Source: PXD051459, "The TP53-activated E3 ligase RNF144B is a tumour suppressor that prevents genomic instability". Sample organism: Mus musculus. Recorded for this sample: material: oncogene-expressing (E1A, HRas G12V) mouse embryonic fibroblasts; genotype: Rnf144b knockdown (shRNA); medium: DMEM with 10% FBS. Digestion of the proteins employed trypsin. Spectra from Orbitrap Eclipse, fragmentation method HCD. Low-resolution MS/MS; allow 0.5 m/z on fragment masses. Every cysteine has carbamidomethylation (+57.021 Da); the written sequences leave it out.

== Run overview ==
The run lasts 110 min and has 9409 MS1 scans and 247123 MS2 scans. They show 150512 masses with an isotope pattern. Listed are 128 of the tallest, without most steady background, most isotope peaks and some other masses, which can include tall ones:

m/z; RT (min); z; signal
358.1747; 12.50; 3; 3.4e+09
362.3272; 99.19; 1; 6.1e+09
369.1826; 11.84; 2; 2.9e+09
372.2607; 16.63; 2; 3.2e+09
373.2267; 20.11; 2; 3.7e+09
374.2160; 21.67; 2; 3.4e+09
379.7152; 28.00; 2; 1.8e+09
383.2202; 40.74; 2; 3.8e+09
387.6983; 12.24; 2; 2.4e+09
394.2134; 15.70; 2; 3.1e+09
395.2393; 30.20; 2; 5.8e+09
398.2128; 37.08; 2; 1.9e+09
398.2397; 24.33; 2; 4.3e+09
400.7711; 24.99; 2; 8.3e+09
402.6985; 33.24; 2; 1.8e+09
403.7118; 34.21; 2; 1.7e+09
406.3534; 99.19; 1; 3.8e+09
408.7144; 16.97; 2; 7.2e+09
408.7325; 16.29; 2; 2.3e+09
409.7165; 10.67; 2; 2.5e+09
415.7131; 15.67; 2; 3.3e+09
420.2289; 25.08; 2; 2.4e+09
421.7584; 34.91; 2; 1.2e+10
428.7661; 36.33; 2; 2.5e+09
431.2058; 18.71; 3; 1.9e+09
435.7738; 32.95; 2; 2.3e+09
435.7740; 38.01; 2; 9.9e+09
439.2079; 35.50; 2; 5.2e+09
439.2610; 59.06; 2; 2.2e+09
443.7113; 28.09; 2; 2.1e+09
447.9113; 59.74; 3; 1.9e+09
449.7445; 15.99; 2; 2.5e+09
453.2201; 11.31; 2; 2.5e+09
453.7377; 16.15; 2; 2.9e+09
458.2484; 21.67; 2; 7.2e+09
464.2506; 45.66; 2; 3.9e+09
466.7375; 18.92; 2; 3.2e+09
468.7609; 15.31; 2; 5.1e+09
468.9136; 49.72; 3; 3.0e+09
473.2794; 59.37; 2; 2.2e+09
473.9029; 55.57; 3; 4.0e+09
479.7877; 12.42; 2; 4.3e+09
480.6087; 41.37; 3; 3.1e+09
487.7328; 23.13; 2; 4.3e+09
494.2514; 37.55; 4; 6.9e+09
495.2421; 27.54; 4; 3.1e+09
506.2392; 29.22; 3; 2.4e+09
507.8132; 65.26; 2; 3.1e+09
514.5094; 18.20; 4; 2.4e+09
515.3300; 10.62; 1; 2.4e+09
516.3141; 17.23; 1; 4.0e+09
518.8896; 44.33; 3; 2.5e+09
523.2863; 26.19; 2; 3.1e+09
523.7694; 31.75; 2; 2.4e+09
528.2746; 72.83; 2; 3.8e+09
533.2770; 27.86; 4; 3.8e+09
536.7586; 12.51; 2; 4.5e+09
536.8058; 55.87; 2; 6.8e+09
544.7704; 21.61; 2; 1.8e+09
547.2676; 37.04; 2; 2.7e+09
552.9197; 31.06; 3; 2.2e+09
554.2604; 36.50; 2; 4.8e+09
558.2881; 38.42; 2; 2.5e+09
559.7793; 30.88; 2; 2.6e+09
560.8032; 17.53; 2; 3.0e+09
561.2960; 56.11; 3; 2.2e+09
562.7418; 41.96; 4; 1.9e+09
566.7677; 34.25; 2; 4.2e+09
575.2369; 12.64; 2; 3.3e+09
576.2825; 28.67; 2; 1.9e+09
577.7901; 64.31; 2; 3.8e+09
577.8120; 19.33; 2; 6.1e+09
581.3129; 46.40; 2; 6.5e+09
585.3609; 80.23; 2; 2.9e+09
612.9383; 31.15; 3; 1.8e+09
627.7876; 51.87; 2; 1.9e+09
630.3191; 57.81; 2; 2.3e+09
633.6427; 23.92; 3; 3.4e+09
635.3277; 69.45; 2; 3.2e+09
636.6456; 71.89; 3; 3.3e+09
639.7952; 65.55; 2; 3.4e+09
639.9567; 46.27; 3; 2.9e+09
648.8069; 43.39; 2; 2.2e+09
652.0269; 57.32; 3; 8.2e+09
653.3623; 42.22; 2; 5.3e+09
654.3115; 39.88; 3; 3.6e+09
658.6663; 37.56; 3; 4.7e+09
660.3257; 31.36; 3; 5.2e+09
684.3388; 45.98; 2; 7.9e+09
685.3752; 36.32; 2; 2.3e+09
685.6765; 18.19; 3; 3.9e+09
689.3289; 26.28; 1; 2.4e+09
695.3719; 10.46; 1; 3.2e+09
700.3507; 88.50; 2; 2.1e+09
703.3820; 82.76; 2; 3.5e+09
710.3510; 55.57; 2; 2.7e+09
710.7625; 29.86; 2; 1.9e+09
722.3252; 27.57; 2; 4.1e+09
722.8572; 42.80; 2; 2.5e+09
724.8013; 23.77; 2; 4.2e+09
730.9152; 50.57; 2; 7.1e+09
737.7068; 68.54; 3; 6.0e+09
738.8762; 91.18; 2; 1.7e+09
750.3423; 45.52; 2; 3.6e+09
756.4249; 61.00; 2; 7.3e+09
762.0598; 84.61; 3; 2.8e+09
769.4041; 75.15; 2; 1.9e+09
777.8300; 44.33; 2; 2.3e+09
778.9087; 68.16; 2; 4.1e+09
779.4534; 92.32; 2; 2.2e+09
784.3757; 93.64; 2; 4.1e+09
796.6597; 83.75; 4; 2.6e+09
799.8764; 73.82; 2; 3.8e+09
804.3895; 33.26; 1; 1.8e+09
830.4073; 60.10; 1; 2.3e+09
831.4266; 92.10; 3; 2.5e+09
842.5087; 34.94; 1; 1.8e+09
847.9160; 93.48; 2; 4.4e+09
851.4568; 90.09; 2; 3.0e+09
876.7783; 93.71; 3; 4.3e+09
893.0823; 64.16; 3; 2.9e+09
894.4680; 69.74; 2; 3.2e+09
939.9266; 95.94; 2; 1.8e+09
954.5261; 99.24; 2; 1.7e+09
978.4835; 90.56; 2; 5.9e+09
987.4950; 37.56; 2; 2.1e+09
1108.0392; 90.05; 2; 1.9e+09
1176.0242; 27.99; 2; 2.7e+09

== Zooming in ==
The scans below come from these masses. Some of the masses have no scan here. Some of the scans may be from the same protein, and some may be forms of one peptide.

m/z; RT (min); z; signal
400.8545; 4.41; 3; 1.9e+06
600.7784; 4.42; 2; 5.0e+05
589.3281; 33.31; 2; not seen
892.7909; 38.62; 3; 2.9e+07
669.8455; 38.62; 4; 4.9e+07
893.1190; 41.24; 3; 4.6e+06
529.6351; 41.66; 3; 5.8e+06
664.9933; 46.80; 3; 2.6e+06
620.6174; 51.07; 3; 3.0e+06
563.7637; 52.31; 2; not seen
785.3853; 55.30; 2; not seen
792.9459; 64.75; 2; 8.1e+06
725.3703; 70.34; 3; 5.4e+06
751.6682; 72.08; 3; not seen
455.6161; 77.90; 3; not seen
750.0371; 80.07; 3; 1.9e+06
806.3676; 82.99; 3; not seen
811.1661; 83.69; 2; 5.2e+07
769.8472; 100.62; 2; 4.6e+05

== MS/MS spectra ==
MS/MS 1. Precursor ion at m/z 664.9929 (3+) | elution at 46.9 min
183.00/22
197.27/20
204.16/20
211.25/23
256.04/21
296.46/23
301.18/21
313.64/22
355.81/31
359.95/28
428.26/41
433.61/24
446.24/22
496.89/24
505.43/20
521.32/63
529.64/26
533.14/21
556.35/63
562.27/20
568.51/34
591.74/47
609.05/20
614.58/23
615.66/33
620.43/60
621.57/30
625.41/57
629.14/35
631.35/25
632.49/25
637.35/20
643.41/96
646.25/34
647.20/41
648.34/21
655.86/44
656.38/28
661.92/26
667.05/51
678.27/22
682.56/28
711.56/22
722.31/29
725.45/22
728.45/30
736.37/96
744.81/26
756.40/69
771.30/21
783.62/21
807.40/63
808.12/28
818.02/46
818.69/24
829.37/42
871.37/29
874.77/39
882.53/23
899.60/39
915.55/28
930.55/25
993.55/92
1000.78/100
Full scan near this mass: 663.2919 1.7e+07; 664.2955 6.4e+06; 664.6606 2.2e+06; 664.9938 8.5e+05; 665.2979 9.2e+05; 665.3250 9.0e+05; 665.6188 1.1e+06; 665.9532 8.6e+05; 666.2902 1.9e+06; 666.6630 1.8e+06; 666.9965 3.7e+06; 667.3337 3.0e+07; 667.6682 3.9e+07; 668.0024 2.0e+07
Peak annotations: y2 (204.16) | y3-H2O (301.18) | b4 (428.26) | y5 (521.32) | b5 (556.35) | b6-H2O (625.41) | y6-H2O (631.35) | b6 (643.41) | y7 (736.37) | b7 (756.40) | y14^2 (783.62) | y8 (807.40) | b8 (871.37) | y9 (993.55)
Suggested sequence: RSALQSIN(deam)EWASQTTDGK (prob. 0.95)

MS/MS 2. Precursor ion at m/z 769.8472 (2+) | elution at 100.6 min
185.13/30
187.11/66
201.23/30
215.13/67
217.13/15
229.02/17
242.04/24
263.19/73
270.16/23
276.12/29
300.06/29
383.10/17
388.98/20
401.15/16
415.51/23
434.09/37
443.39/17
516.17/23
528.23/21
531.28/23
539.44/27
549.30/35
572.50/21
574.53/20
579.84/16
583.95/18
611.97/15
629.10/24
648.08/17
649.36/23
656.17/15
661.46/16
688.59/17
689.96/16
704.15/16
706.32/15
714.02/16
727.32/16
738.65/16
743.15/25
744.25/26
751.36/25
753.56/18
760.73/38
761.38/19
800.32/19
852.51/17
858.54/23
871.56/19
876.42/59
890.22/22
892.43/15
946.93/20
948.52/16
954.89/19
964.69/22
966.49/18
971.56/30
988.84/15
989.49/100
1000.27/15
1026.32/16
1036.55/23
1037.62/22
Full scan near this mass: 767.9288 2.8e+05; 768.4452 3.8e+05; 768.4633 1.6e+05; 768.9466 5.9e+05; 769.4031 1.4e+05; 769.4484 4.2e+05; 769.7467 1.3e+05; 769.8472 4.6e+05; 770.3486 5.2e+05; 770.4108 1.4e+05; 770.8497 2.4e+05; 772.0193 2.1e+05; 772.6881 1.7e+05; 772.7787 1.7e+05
Peak annotations: y2 (263.19) | b2 (276.12) | b4 (434.09) | b5-H2O (531.28) | b5 (549.30) | precursor-H2O^2 (760.73) | b7 (761.38) | b8 (876.42) | b9-H2O (971.56) | b9 (989.49)
Suggested sequence: DCGTDVLDLWTLM (prob. 0.99)

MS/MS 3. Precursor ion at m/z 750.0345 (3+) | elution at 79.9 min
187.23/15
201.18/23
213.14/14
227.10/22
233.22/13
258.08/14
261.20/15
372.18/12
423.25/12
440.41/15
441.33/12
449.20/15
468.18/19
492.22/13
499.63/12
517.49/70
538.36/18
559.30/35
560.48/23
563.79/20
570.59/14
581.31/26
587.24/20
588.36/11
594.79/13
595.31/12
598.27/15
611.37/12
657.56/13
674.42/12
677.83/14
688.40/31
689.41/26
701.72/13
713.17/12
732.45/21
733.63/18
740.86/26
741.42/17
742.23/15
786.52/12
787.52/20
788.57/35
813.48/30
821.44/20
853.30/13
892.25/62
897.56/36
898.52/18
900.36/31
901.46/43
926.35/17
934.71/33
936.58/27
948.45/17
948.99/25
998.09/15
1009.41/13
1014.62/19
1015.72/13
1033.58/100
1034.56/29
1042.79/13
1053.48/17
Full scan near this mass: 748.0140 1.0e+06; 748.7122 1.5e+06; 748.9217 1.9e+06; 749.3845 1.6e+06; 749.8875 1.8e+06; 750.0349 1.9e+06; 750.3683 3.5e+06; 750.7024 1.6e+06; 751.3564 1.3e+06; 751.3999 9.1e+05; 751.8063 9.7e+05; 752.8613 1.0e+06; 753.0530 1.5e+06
Peak annotations: b2 (201.18) | y9^2 (517.49) | b5 (587.24) | y11^2 (611.37) | y6 (674.42) | b7 (813.48) | y7 (821.44) | y8 (936.58) | y9 (1033.58) | y9 13C (1034.56)
Suggested sequence: AEEQEPELTSTPN(deam)FVVEVTK (prob. 0.85)

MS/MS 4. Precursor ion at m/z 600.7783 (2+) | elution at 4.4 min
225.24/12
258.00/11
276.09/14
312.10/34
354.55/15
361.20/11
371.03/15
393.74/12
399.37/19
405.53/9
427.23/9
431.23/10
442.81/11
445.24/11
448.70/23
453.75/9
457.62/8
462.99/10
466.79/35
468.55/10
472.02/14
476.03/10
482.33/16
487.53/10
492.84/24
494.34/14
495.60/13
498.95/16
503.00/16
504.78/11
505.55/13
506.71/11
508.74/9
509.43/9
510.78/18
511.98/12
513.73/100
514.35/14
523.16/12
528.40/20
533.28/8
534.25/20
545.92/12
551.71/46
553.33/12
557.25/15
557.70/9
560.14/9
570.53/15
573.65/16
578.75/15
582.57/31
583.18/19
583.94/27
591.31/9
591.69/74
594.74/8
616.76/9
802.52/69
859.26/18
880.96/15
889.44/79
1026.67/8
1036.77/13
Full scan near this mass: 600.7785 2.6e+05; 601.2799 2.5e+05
Peak annotations: y2 (276.09) | b3 (312.10) | b4 (399.37) | y10^2 (513.73) | b6 (553.33) | precursor-H2O^2 (591.69) | y8 (802.52) | y9 (889.44) | y10 (1026.67)
Suggested sequence: SSHSGPAEATEK (prob. 0.99)

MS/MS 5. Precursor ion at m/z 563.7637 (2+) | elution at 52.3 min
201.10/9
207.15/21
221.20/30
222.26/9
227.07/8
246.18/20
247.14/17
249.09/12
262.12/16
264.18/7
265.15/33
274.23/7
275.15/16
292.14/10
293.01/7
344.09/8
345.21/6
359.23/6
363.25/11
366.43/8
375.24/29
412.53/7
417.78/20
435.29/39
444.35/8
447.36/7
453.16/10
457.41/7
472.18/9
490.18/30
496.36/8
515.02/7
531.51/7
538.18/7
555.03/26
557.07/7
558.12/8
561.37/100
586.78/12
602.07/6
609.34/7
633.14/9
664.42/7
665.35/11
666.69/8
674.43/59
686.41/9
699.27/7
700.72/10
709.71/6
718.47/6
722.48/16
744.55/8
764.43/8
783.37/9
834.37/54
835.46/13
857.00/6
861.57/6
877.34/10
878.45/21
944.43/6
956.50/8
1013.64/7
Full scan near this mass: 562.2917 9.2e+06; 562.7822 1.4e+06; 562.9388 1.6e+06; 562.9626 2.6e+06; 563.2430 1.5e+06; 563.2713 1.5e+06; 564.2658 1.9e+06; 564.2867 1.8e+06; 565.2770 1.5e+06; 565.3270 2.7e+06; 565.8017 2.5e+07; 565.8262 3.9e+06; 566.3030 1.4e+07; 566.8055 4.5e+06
Peak annotations: y2 (262.12) | a2 (265.15) | b2-H2O (275.15) | y3 (375.24) | y7^2 (417.78) | b3 (453.16) | y4 (490.18) | a4 (538.18) | precursor-H2O^2 (555.03) | y5 (561.37) | a5 (609.34) | y6 (674.43) | y7 (834.37) | y7 13C (835.46)
Suggested sequence: EYCIADLSR (prob. 0.99)

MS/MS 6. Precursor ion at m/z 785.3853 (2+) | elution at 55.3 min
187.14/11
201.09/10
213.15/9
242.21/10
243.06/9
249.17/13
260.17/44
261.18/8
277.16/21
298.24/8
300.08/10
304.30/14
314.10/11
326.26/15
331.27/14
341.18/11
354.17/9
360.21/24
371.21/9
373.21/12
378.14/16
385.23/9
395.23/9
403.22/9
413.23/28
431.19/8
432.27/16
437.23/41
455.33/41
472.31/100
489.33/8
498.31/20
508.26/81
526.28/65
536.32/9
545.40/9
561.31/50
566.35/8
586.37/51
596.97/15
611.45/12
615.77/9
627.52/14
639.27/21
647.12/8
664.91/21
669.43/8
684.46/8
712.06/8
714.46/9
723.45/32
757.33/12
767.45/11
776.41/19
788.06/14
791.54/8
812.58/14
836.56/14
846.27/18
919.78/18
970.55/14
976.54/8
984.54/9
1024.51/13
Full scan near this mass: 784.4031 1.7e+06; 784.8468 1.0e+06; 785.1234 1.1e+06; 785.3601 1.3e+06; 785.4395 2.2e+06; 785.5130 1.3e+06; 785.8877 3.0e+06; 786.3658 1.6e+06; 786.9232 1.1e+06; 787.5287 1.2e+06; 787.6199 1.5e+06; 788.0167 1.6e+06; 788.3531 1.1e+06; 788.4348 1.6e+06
Peak annotations: a2 (249.17) | b2 (277.16) | b3-H2O (360.21) | b3 (378.14) | b4-H2O (431.19) | y3 (432.27) | y4 (489.33) | y10^2 (561.31) | y5 (586.37) | y11^2 (596.97) | y13^2 (712.06) | y6 (723.45) | precursor-H2O^2 (776.41) | y7 (836.56) | b9 (984.54) | y9 (1024.51)
Suggested sequence: FETAPGMIHPGAWR (prob. 0.99)

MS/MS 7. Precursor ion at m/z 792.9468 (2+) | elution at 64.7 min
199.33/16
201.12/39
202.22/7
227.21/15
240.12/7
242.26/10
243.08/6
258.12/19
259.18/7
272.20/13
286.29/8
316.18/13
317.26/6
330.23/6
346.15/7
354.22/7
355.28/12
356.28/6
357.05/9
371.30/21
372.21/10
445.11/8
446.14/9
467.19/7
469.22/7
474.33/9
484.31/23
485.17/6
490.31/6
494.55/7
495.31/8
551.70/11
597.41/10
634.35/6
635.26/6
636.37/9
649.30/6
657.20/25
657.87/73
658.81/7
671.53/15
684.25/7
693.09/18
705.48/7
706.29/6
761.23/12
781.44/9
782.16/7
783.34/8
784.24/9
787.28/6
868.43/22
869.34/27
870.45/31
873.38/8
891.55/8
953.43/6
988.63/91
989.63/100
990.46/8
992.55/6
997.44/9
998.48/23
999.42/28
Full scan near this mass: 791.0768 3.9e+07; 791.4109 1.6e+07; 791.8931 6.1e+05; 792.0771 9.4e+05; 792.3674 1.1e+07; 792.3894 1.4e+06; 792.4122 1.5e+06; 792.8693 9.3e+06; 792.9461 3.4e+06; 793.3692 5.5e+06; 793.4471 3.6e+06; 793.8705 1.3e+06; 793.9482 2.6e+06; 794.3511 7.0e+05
Peak annotations: a2 (199.33) | b2 (227.21) | y2-H2O (242.26) | b3 (355.28) | b4-NH3 (467.19) | b4 (484.31) | b4 13C (485.17) | y4 (490.31) | b5 (597.41) | y6 (705.48) | b7 (781.44) | precursor-H2O^2 (784.24) | y8 (891.55) | y9 (988.63)
Suggested sequence: ILQELPSVSQETLK (prob. 0.80)

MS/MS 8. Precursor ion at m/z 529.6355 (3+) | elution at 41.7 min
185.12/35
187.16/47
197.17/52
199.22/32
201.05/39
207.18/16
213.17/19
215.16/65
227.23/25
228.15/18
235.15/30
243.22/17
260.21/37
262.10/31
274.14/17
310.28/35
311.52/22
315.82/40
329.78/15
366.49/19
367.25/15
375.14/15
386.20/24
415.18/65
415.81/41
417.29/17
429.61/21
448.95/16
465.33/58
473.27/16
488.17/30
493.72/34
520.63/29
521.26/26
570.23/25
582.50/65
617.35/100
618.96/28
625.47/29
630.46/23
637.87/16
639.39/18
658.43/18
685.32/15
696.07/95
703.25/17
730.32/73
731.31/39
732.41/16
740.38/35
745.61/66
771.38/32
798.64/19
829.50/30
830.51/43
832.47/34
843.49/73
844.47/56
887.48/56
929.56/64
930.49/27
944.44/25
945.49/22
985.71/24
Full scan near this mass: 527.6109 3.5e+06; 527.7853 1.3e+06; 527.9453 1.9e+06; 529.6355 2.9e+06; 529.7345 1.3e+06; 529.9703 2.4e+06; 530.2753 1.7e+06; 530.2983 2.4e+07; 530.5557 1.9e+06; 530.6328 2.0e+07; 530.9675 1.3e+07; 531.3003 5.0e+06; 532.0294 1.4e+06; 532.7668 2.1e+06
Peak annotations: b2 (197.17) | y2 (262.10) | b6^2 (329.78) | y3 (375.14) | y9^2 (465.33) | y4 (488.17) | b10^2 (493.72) | b5 (521.26) | y11^2 (582.50) | b6 (658.43) | y13^2 (696.07) | y14^2 or y7 (745.61) | y8 (832.47) | y9 (929.56) | y9 13C (930.49)
Suggested sequence: PVVQPHPSGSLIIDK (prob. 0.99)

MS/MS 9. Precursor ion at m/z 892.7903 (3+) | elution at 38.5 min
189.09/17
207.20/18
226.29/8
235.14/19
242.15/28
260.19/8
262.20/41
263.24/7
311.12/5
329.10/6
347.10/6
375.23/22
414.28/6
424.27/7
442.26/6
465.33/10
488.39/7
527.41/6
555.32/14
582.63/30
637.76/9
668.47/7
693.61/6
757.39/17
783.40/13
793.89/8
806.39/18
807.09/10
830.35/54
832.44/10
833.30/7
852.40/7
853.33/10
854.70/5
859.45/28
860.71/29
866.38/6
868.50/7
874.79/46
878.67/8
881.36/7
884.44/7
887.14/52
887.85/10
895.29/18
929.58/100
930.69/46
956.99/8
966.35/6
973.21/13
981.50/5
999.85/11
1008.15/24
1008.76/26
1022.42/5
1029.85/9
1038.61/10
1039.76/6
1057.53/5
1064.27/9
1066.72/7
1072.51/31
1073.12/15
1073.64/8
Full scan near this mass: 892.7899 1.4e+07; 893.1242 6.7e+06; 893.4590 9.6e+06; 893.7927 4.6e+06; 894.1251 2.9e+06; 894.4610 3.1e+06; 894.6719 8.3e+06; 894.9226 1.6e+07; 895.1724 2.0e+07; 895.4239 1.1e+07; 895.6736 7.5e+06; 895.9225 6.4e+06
Relative to scan 8, this peptide measures about 1089.46 Da heavier. The peaks in common include scan 8's y2, y3, y4, y8, y9, y9^2 and y11^2. Shifted by that mass, divided by the ion's charge: that scan's b6^2 to 874.79 (b17^2 here), b10^2 to 1038.61 (b21^2 here).
Peak annotations: b2 (189.09) | b3-H2O (242.15) | b3 (260.19) | y2 (262.20) | b4-H2O (329.10) | b4 (347.10) | y3 (375.23) | y9^2 (465.33) | y4 (488.39) | y11^2 (582.63) | b14^2 (693.61) | b15^2 (757.39) | y15^2 (793.89) | y24^3 or b9-NH3 (830.35) | y8 (832.44) | y8 13C (833.30) | y25^3 (859.45) | b17^2 (874.79) | precursor-H2O^3 (887.14) | y9 (929.58) | y9 13C (930.69) | y19^2 (1008.15) | b21^2 (1038.61) | y10 (1066.72) | y20^2 or b11-H2O (1072.51)
Suggested sequence: TSASGEEANSRPVVQPHPSGSLIIDK (prob. 0.99)

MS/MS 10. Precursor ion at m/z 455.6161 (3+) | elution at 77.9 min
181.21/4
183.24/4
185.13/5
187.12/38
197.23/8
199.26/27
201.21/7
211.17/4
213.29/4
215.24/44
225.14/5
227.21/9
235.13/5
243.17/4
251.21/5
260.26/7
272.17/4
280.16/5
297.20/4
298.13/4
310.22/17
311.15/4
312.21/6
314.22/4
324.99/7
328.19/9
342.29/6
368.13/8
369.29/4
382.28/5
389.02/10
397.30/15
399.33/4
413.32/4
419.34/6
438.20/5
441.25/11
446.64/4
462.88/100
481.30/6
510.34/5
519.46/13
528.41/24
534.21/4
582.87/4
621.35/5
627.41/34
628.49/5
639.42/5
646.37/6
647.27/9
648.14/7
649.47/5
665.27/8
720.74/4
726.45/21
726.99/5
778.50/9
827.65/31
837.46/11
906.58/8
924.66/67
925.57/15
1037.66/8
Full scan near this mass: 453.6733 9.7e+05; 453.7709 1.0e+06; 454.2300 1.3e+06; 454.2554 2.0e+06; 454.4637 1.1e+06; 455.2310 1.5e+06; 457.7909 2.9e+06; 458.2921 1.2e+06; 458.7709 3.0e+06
Peak annotations: a2 (187.12) | b2-H2O (197.23) | y3^2 (199.26) | b2 (215.24) | y2 (260.26) | b3-H2O (310.22) | b3 (328.19) | y3 (397.30) | b8^2 (419.34) | b4 (441.25) | y8^2 (462.88) | y9^2 (519.46) | y4 (528.41) | y5 (627.41) | y5 13C (628.49) | b6 (639.42) | y6 (726.45) | y7 (827.65) | b8 (837.46) | y8 (924.66) | y8 13C (925.57) | y9 (1037.66)
Suggested sequence: LTLLPTVVMHLK (prob. 0.99)

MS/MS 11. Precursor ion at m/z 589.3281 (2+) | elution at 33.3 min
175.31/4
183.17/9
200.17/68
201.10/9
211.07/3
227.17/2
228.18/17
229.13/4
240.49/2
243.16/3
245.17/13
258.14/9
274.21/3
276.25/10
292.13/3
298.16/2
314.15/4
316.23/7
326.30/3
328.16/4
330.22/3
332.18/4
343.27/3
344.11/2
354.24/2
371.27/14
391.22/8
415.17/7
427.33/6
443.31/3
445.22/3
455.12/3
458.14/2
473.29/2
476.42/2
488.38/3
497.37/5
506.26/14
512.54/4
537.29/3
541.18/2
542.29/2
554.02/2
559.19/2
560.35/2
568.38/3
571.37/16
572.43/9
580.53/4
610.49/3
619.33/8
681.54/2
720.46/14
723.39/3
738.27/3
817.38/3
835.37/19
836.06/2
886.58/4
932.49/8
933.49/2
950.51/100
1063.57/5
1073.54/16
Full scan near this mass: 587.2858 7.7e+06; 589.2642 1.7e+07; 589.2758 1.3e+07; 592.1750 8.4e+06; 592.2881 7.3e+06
Peak annotations: y1 (175.31) | y2-H2O (228.18) | b3-H2O (274.21) | b3 (292.13) | a4 (427.33) | b4 (455.12) | y5 (497.37) | y9^2 (512.54) | b5 (568.38) | y6 (610.49) | b6 (681.54) | y7 (723.39) | y8 (886.58) | b9 (932.49) | b9 13C (933.49)
Suggested sequence: GPHYLLPPGAR (prob. 0.85)

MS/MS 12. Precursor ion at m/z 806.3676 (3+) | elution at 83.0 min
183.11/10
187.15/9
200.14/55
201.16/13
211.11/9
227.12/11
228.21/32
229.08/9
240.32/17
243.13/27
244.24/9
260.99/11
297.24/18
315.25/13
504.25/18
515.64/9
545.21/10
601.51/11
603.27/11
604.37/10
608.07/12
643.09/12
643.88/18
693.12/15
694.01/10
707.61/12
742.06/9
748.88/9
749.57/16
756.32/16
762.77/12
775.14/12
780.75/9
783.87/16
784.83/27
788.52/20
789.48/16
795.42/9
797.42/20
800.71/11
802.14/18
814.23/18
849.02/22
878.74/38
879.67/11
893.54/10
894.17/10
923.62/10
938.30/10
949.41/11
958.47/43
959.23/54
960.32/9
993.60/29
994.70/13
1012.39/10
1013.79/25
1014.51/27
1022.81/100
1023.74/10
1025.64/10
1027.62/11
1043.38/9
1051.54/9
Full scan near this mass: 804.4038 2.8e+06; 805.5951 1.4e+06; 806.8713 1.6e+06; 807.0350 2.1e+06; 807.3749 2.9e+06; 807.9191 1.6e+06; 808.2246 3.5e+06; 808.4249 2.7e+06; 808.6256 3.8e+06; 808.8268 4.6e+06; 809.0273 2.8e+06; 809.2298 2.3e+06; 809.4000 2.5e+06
Peak annotations: b3 (243.13) | y11^2 (693.12) | y12^2 (749.57) | precursor-H2O^3 (800.71) | y13^2 (814.23) | y14^2 (878.74) | y7 (938.30) | y15^2 (958.47) | y16^2 (1022.81) | y8 (1051.54)
Suggested sequence: GGQMQCEELVAYLRDESEFR (prob. 0.98)

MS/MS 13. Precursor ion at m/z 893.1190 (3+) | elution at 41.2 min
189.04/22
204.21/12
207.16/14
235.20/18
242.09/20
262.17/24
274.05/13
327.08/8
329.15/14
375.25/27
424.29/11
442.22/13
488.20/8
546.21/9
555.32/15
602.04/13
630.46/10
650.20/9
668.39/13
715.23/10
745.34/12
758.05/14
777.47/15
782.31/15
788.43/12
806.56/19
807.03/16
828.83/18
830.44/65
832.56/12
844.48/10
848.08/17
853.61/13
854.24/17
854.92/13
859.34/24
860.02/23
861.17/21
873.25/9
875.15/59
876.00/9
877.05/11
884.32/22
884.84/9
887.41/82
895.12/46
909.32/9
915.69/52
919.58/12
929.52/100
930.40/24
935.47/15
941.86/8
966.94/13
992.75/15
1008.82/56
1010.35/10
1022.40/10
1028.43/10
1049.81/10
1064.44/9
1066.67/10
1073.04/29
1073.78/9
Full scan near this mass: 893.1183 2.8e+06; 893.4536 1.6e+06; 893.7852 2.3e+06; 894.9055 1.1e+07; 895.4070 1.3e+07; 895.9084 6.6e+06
Compared with scan 9, this peptide measures about 0.99 Da heavier. Shared peaks include scan 9's b2, b17^2, y2, y3, y4, y8, y9 and y10.
Peak annotations: b2 (189.04) | b3-H2O (242.09) | y2 (262.17) | b4-H2O (329.15) | y3 (375.25) | y4 (488.20) | b11^2 (546.21) | y14^2 or y7 (745.34) | b15^2 (758.05) | b16^2 (806.56) | y24^3 (830.44) | y8 (832.56) | b17^2 (875.15) | precursor-H2O^3 (887.41) | y17^2 (915.69) | y9 (929.52) | y9 13C (930.40) | b19^2 (966.94) | y19^2 (1008.82) | y10 (1066.67) | y20^2 (1073.04)
Suggested sequence: TSASGEEAN(deam)SRPVVQPHPSGSLIIDK (prob. 0.95)

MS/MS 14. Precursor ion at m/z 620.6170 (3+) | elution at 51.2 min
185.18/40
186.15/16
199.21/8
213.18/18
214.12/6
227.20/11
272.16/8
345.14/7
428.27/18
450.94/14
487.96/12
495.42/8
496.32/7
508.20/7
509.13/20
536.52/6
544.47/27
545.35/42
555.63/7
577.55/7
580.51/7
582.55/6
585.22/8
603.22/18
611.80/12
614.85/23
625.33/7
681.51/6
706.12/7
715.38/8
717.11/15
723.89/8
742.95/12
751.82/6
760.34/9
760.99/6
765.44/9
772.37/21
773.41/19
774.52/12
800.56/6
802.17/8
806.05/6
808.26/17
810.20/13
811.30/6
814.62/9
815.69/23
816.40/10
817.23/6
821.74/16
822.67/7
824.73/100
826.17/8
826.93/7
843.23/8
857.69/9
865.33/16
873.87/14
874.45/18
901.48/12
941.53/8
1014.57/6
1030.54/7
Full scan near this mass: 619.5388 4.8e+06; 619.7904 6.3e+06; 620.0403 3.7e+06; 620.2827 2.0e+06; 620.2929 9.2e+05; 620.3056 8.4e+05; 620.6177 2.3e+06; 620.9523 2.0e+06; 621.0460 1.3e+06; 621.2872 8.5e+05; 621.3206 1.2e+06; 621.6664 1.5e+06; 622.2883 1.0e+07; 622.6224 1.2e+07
Peak annotations: y2 (272.16) | b6 (715.38) | y7 (802.17) | b16^2 (843.23) | y16^2 (865.33) | y8 or b8 (901.48)
Suggested sequence: EAQEEQVSGVETGNEPR picked at isotope +1 (prob. 0.25); NAEYFQFDIQDHFGK picked at isotope +1 (prob. 0.10)

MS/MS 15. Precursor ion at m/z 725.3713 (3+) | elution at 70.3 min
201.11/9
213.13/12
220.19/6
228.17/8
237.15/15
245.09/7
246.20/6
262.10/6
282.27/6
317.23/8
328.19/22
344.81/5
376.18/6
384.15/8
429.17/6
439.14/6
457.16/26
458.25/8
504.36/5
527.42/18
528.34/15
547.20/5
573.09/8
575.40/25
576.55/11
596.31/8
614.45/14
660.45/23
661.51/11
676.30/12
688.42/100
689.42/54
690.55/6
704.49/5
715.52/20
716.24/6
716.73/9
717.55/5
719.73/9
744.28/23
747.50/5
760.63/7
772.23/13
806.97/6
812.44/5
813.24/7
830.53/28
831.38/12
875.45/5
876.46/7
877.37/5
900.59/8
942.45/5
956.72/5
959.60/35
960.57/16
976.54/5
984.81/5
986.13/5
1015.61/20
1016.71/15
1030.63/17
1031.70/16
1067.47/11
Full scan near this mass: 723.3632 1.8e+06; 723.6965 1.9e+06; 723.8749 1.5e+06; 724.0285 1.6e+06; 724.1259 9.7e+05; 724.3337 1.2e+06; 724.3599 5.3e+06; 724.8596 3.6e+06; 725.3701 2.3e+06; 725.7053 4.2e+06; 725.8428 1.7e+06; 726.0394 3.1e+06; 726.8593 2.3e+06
Peak annotations: a2 or y2-H2O (228.17) | y3 (317.23) | b6^2 (344.81) | b4 (504.36) | y5 (527.42) | b10^2 (573.09) | b5 (575.40) | b5 13C (576.55) | y6 (614.45) | a6 (660.45) | b6 (688.42) | b6 13C (689.42) | y7 (715.52) | precursor-H2O^3 (719.73) | y14^2 (744.28) | y8-H2O (812.44) | y8 (830.53) | y8 13C (831.38) | b8 (900.59) | y9 (959.60) | y9 13C (960.57) | b9 (1015.61) | b9 13C (1016.71) | y10 (1030.63)
Suggested sequence: RVTFALPDDEAEDTSPLAVK (prob. 0.99)

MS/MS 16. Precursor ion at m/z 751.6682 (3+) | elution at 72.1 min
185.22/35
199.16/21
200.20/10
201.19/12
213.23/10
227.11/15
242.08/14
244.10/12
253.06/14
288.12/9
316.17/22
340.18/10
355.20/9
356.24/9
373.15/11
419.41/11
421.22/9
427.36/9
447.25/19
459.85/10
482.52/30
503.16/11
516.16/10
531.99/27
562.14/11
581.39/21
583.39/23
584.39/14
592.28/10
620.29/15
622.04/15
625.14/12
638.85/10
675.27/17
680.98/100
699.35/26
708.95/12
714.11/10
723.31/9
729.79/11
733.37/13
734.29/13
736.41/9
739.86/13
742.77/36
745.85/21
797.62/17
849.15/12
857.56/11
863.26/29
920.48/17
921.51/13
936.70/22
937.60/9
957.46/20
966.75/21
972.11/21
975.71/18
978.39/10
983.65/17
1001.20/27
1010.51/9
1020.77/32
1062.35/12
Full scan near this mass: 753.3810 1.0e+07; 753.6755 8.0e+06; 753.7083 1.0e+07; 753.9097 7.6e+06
Peak annotations: b2 (201.19) | y2-NH3 (227.11) | y2 (244.10) | b3 (288.12) | y3-H2O (355.20) | y3 (373.15) | y13^2 (622.04) | y16^2 (734.29) | b17^2 (742.77) | precursor-H2O^3 (745.85) | y22^2 (983.65)
Suggested sequence: AESAESGGPPGAQDSAADGGPAEPK (prob. 0.90)

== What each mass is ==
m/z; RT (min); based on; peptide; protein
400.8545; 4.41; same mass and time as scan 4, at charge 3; SSHSGPAEATEK; Mrc2
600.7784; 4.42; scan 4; SSHSGPAEATEK; Mrc2
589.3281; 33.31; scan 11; GPHYLLPPGAR; Cdkn2a
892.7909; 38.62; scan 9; TSASGEEANSRPVVQPHPSGSLIIDK; Pdlim1
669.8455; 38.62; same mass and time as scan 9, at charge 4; TSASGEEANSRPVVQPHPSGSLIIDK; Pdlim1
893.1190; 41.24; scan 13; TSASGEEAN(deam)SRPVVQPHPSGSLIIDK; Pdlim1
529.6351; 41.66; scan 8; PVVQPHPSGSLIIDK; Pdlim1
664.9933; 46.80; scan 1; RSALQSIN(deam)EWASQTTDGK; Serpinh1
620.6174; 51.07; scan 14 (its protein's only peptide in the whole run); EAQEEQVSGVETGNEPR picked at isotope +1 (only a guess); Zscan12, if the peptide is right (rests on one peptide)
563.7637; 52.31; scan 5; EYCIADLSR; Fra10ac1
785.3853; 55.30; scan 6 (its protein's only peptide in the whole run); FETAPGMIHPGAWR; Ubap2l (rests on one peptide)
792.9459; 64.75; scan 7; ILQELPSVSQETLK (uncertain); Iws1, if the peptide is right
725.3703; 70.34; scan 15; RVTFALPDDEAEDTSPLAVK; Mphosph10
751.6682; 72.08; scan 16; AESAESGGPPGAQDSAADGGPAEPK; Ubqln1
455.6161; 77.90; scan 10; LTLLPTVVMHLK; Iws1
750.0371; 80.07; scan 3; AEEQEPELTSTPN(deam)FVVEVTK; a variant or close relative of C1qbp
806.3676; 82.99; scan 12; GGQMQCEELVAYLRDESEFR; Itgav
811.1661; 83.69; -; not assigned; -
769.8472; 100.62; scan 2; DCGTDVLDLWTLM; Iah1

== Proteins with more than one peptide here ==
- Scans 8, 9 and 13: 2 peptides of PDZ and LIM domain protein 1 (Pdlim1, O70400). These scans cover residues 165-190 of its 327 residues.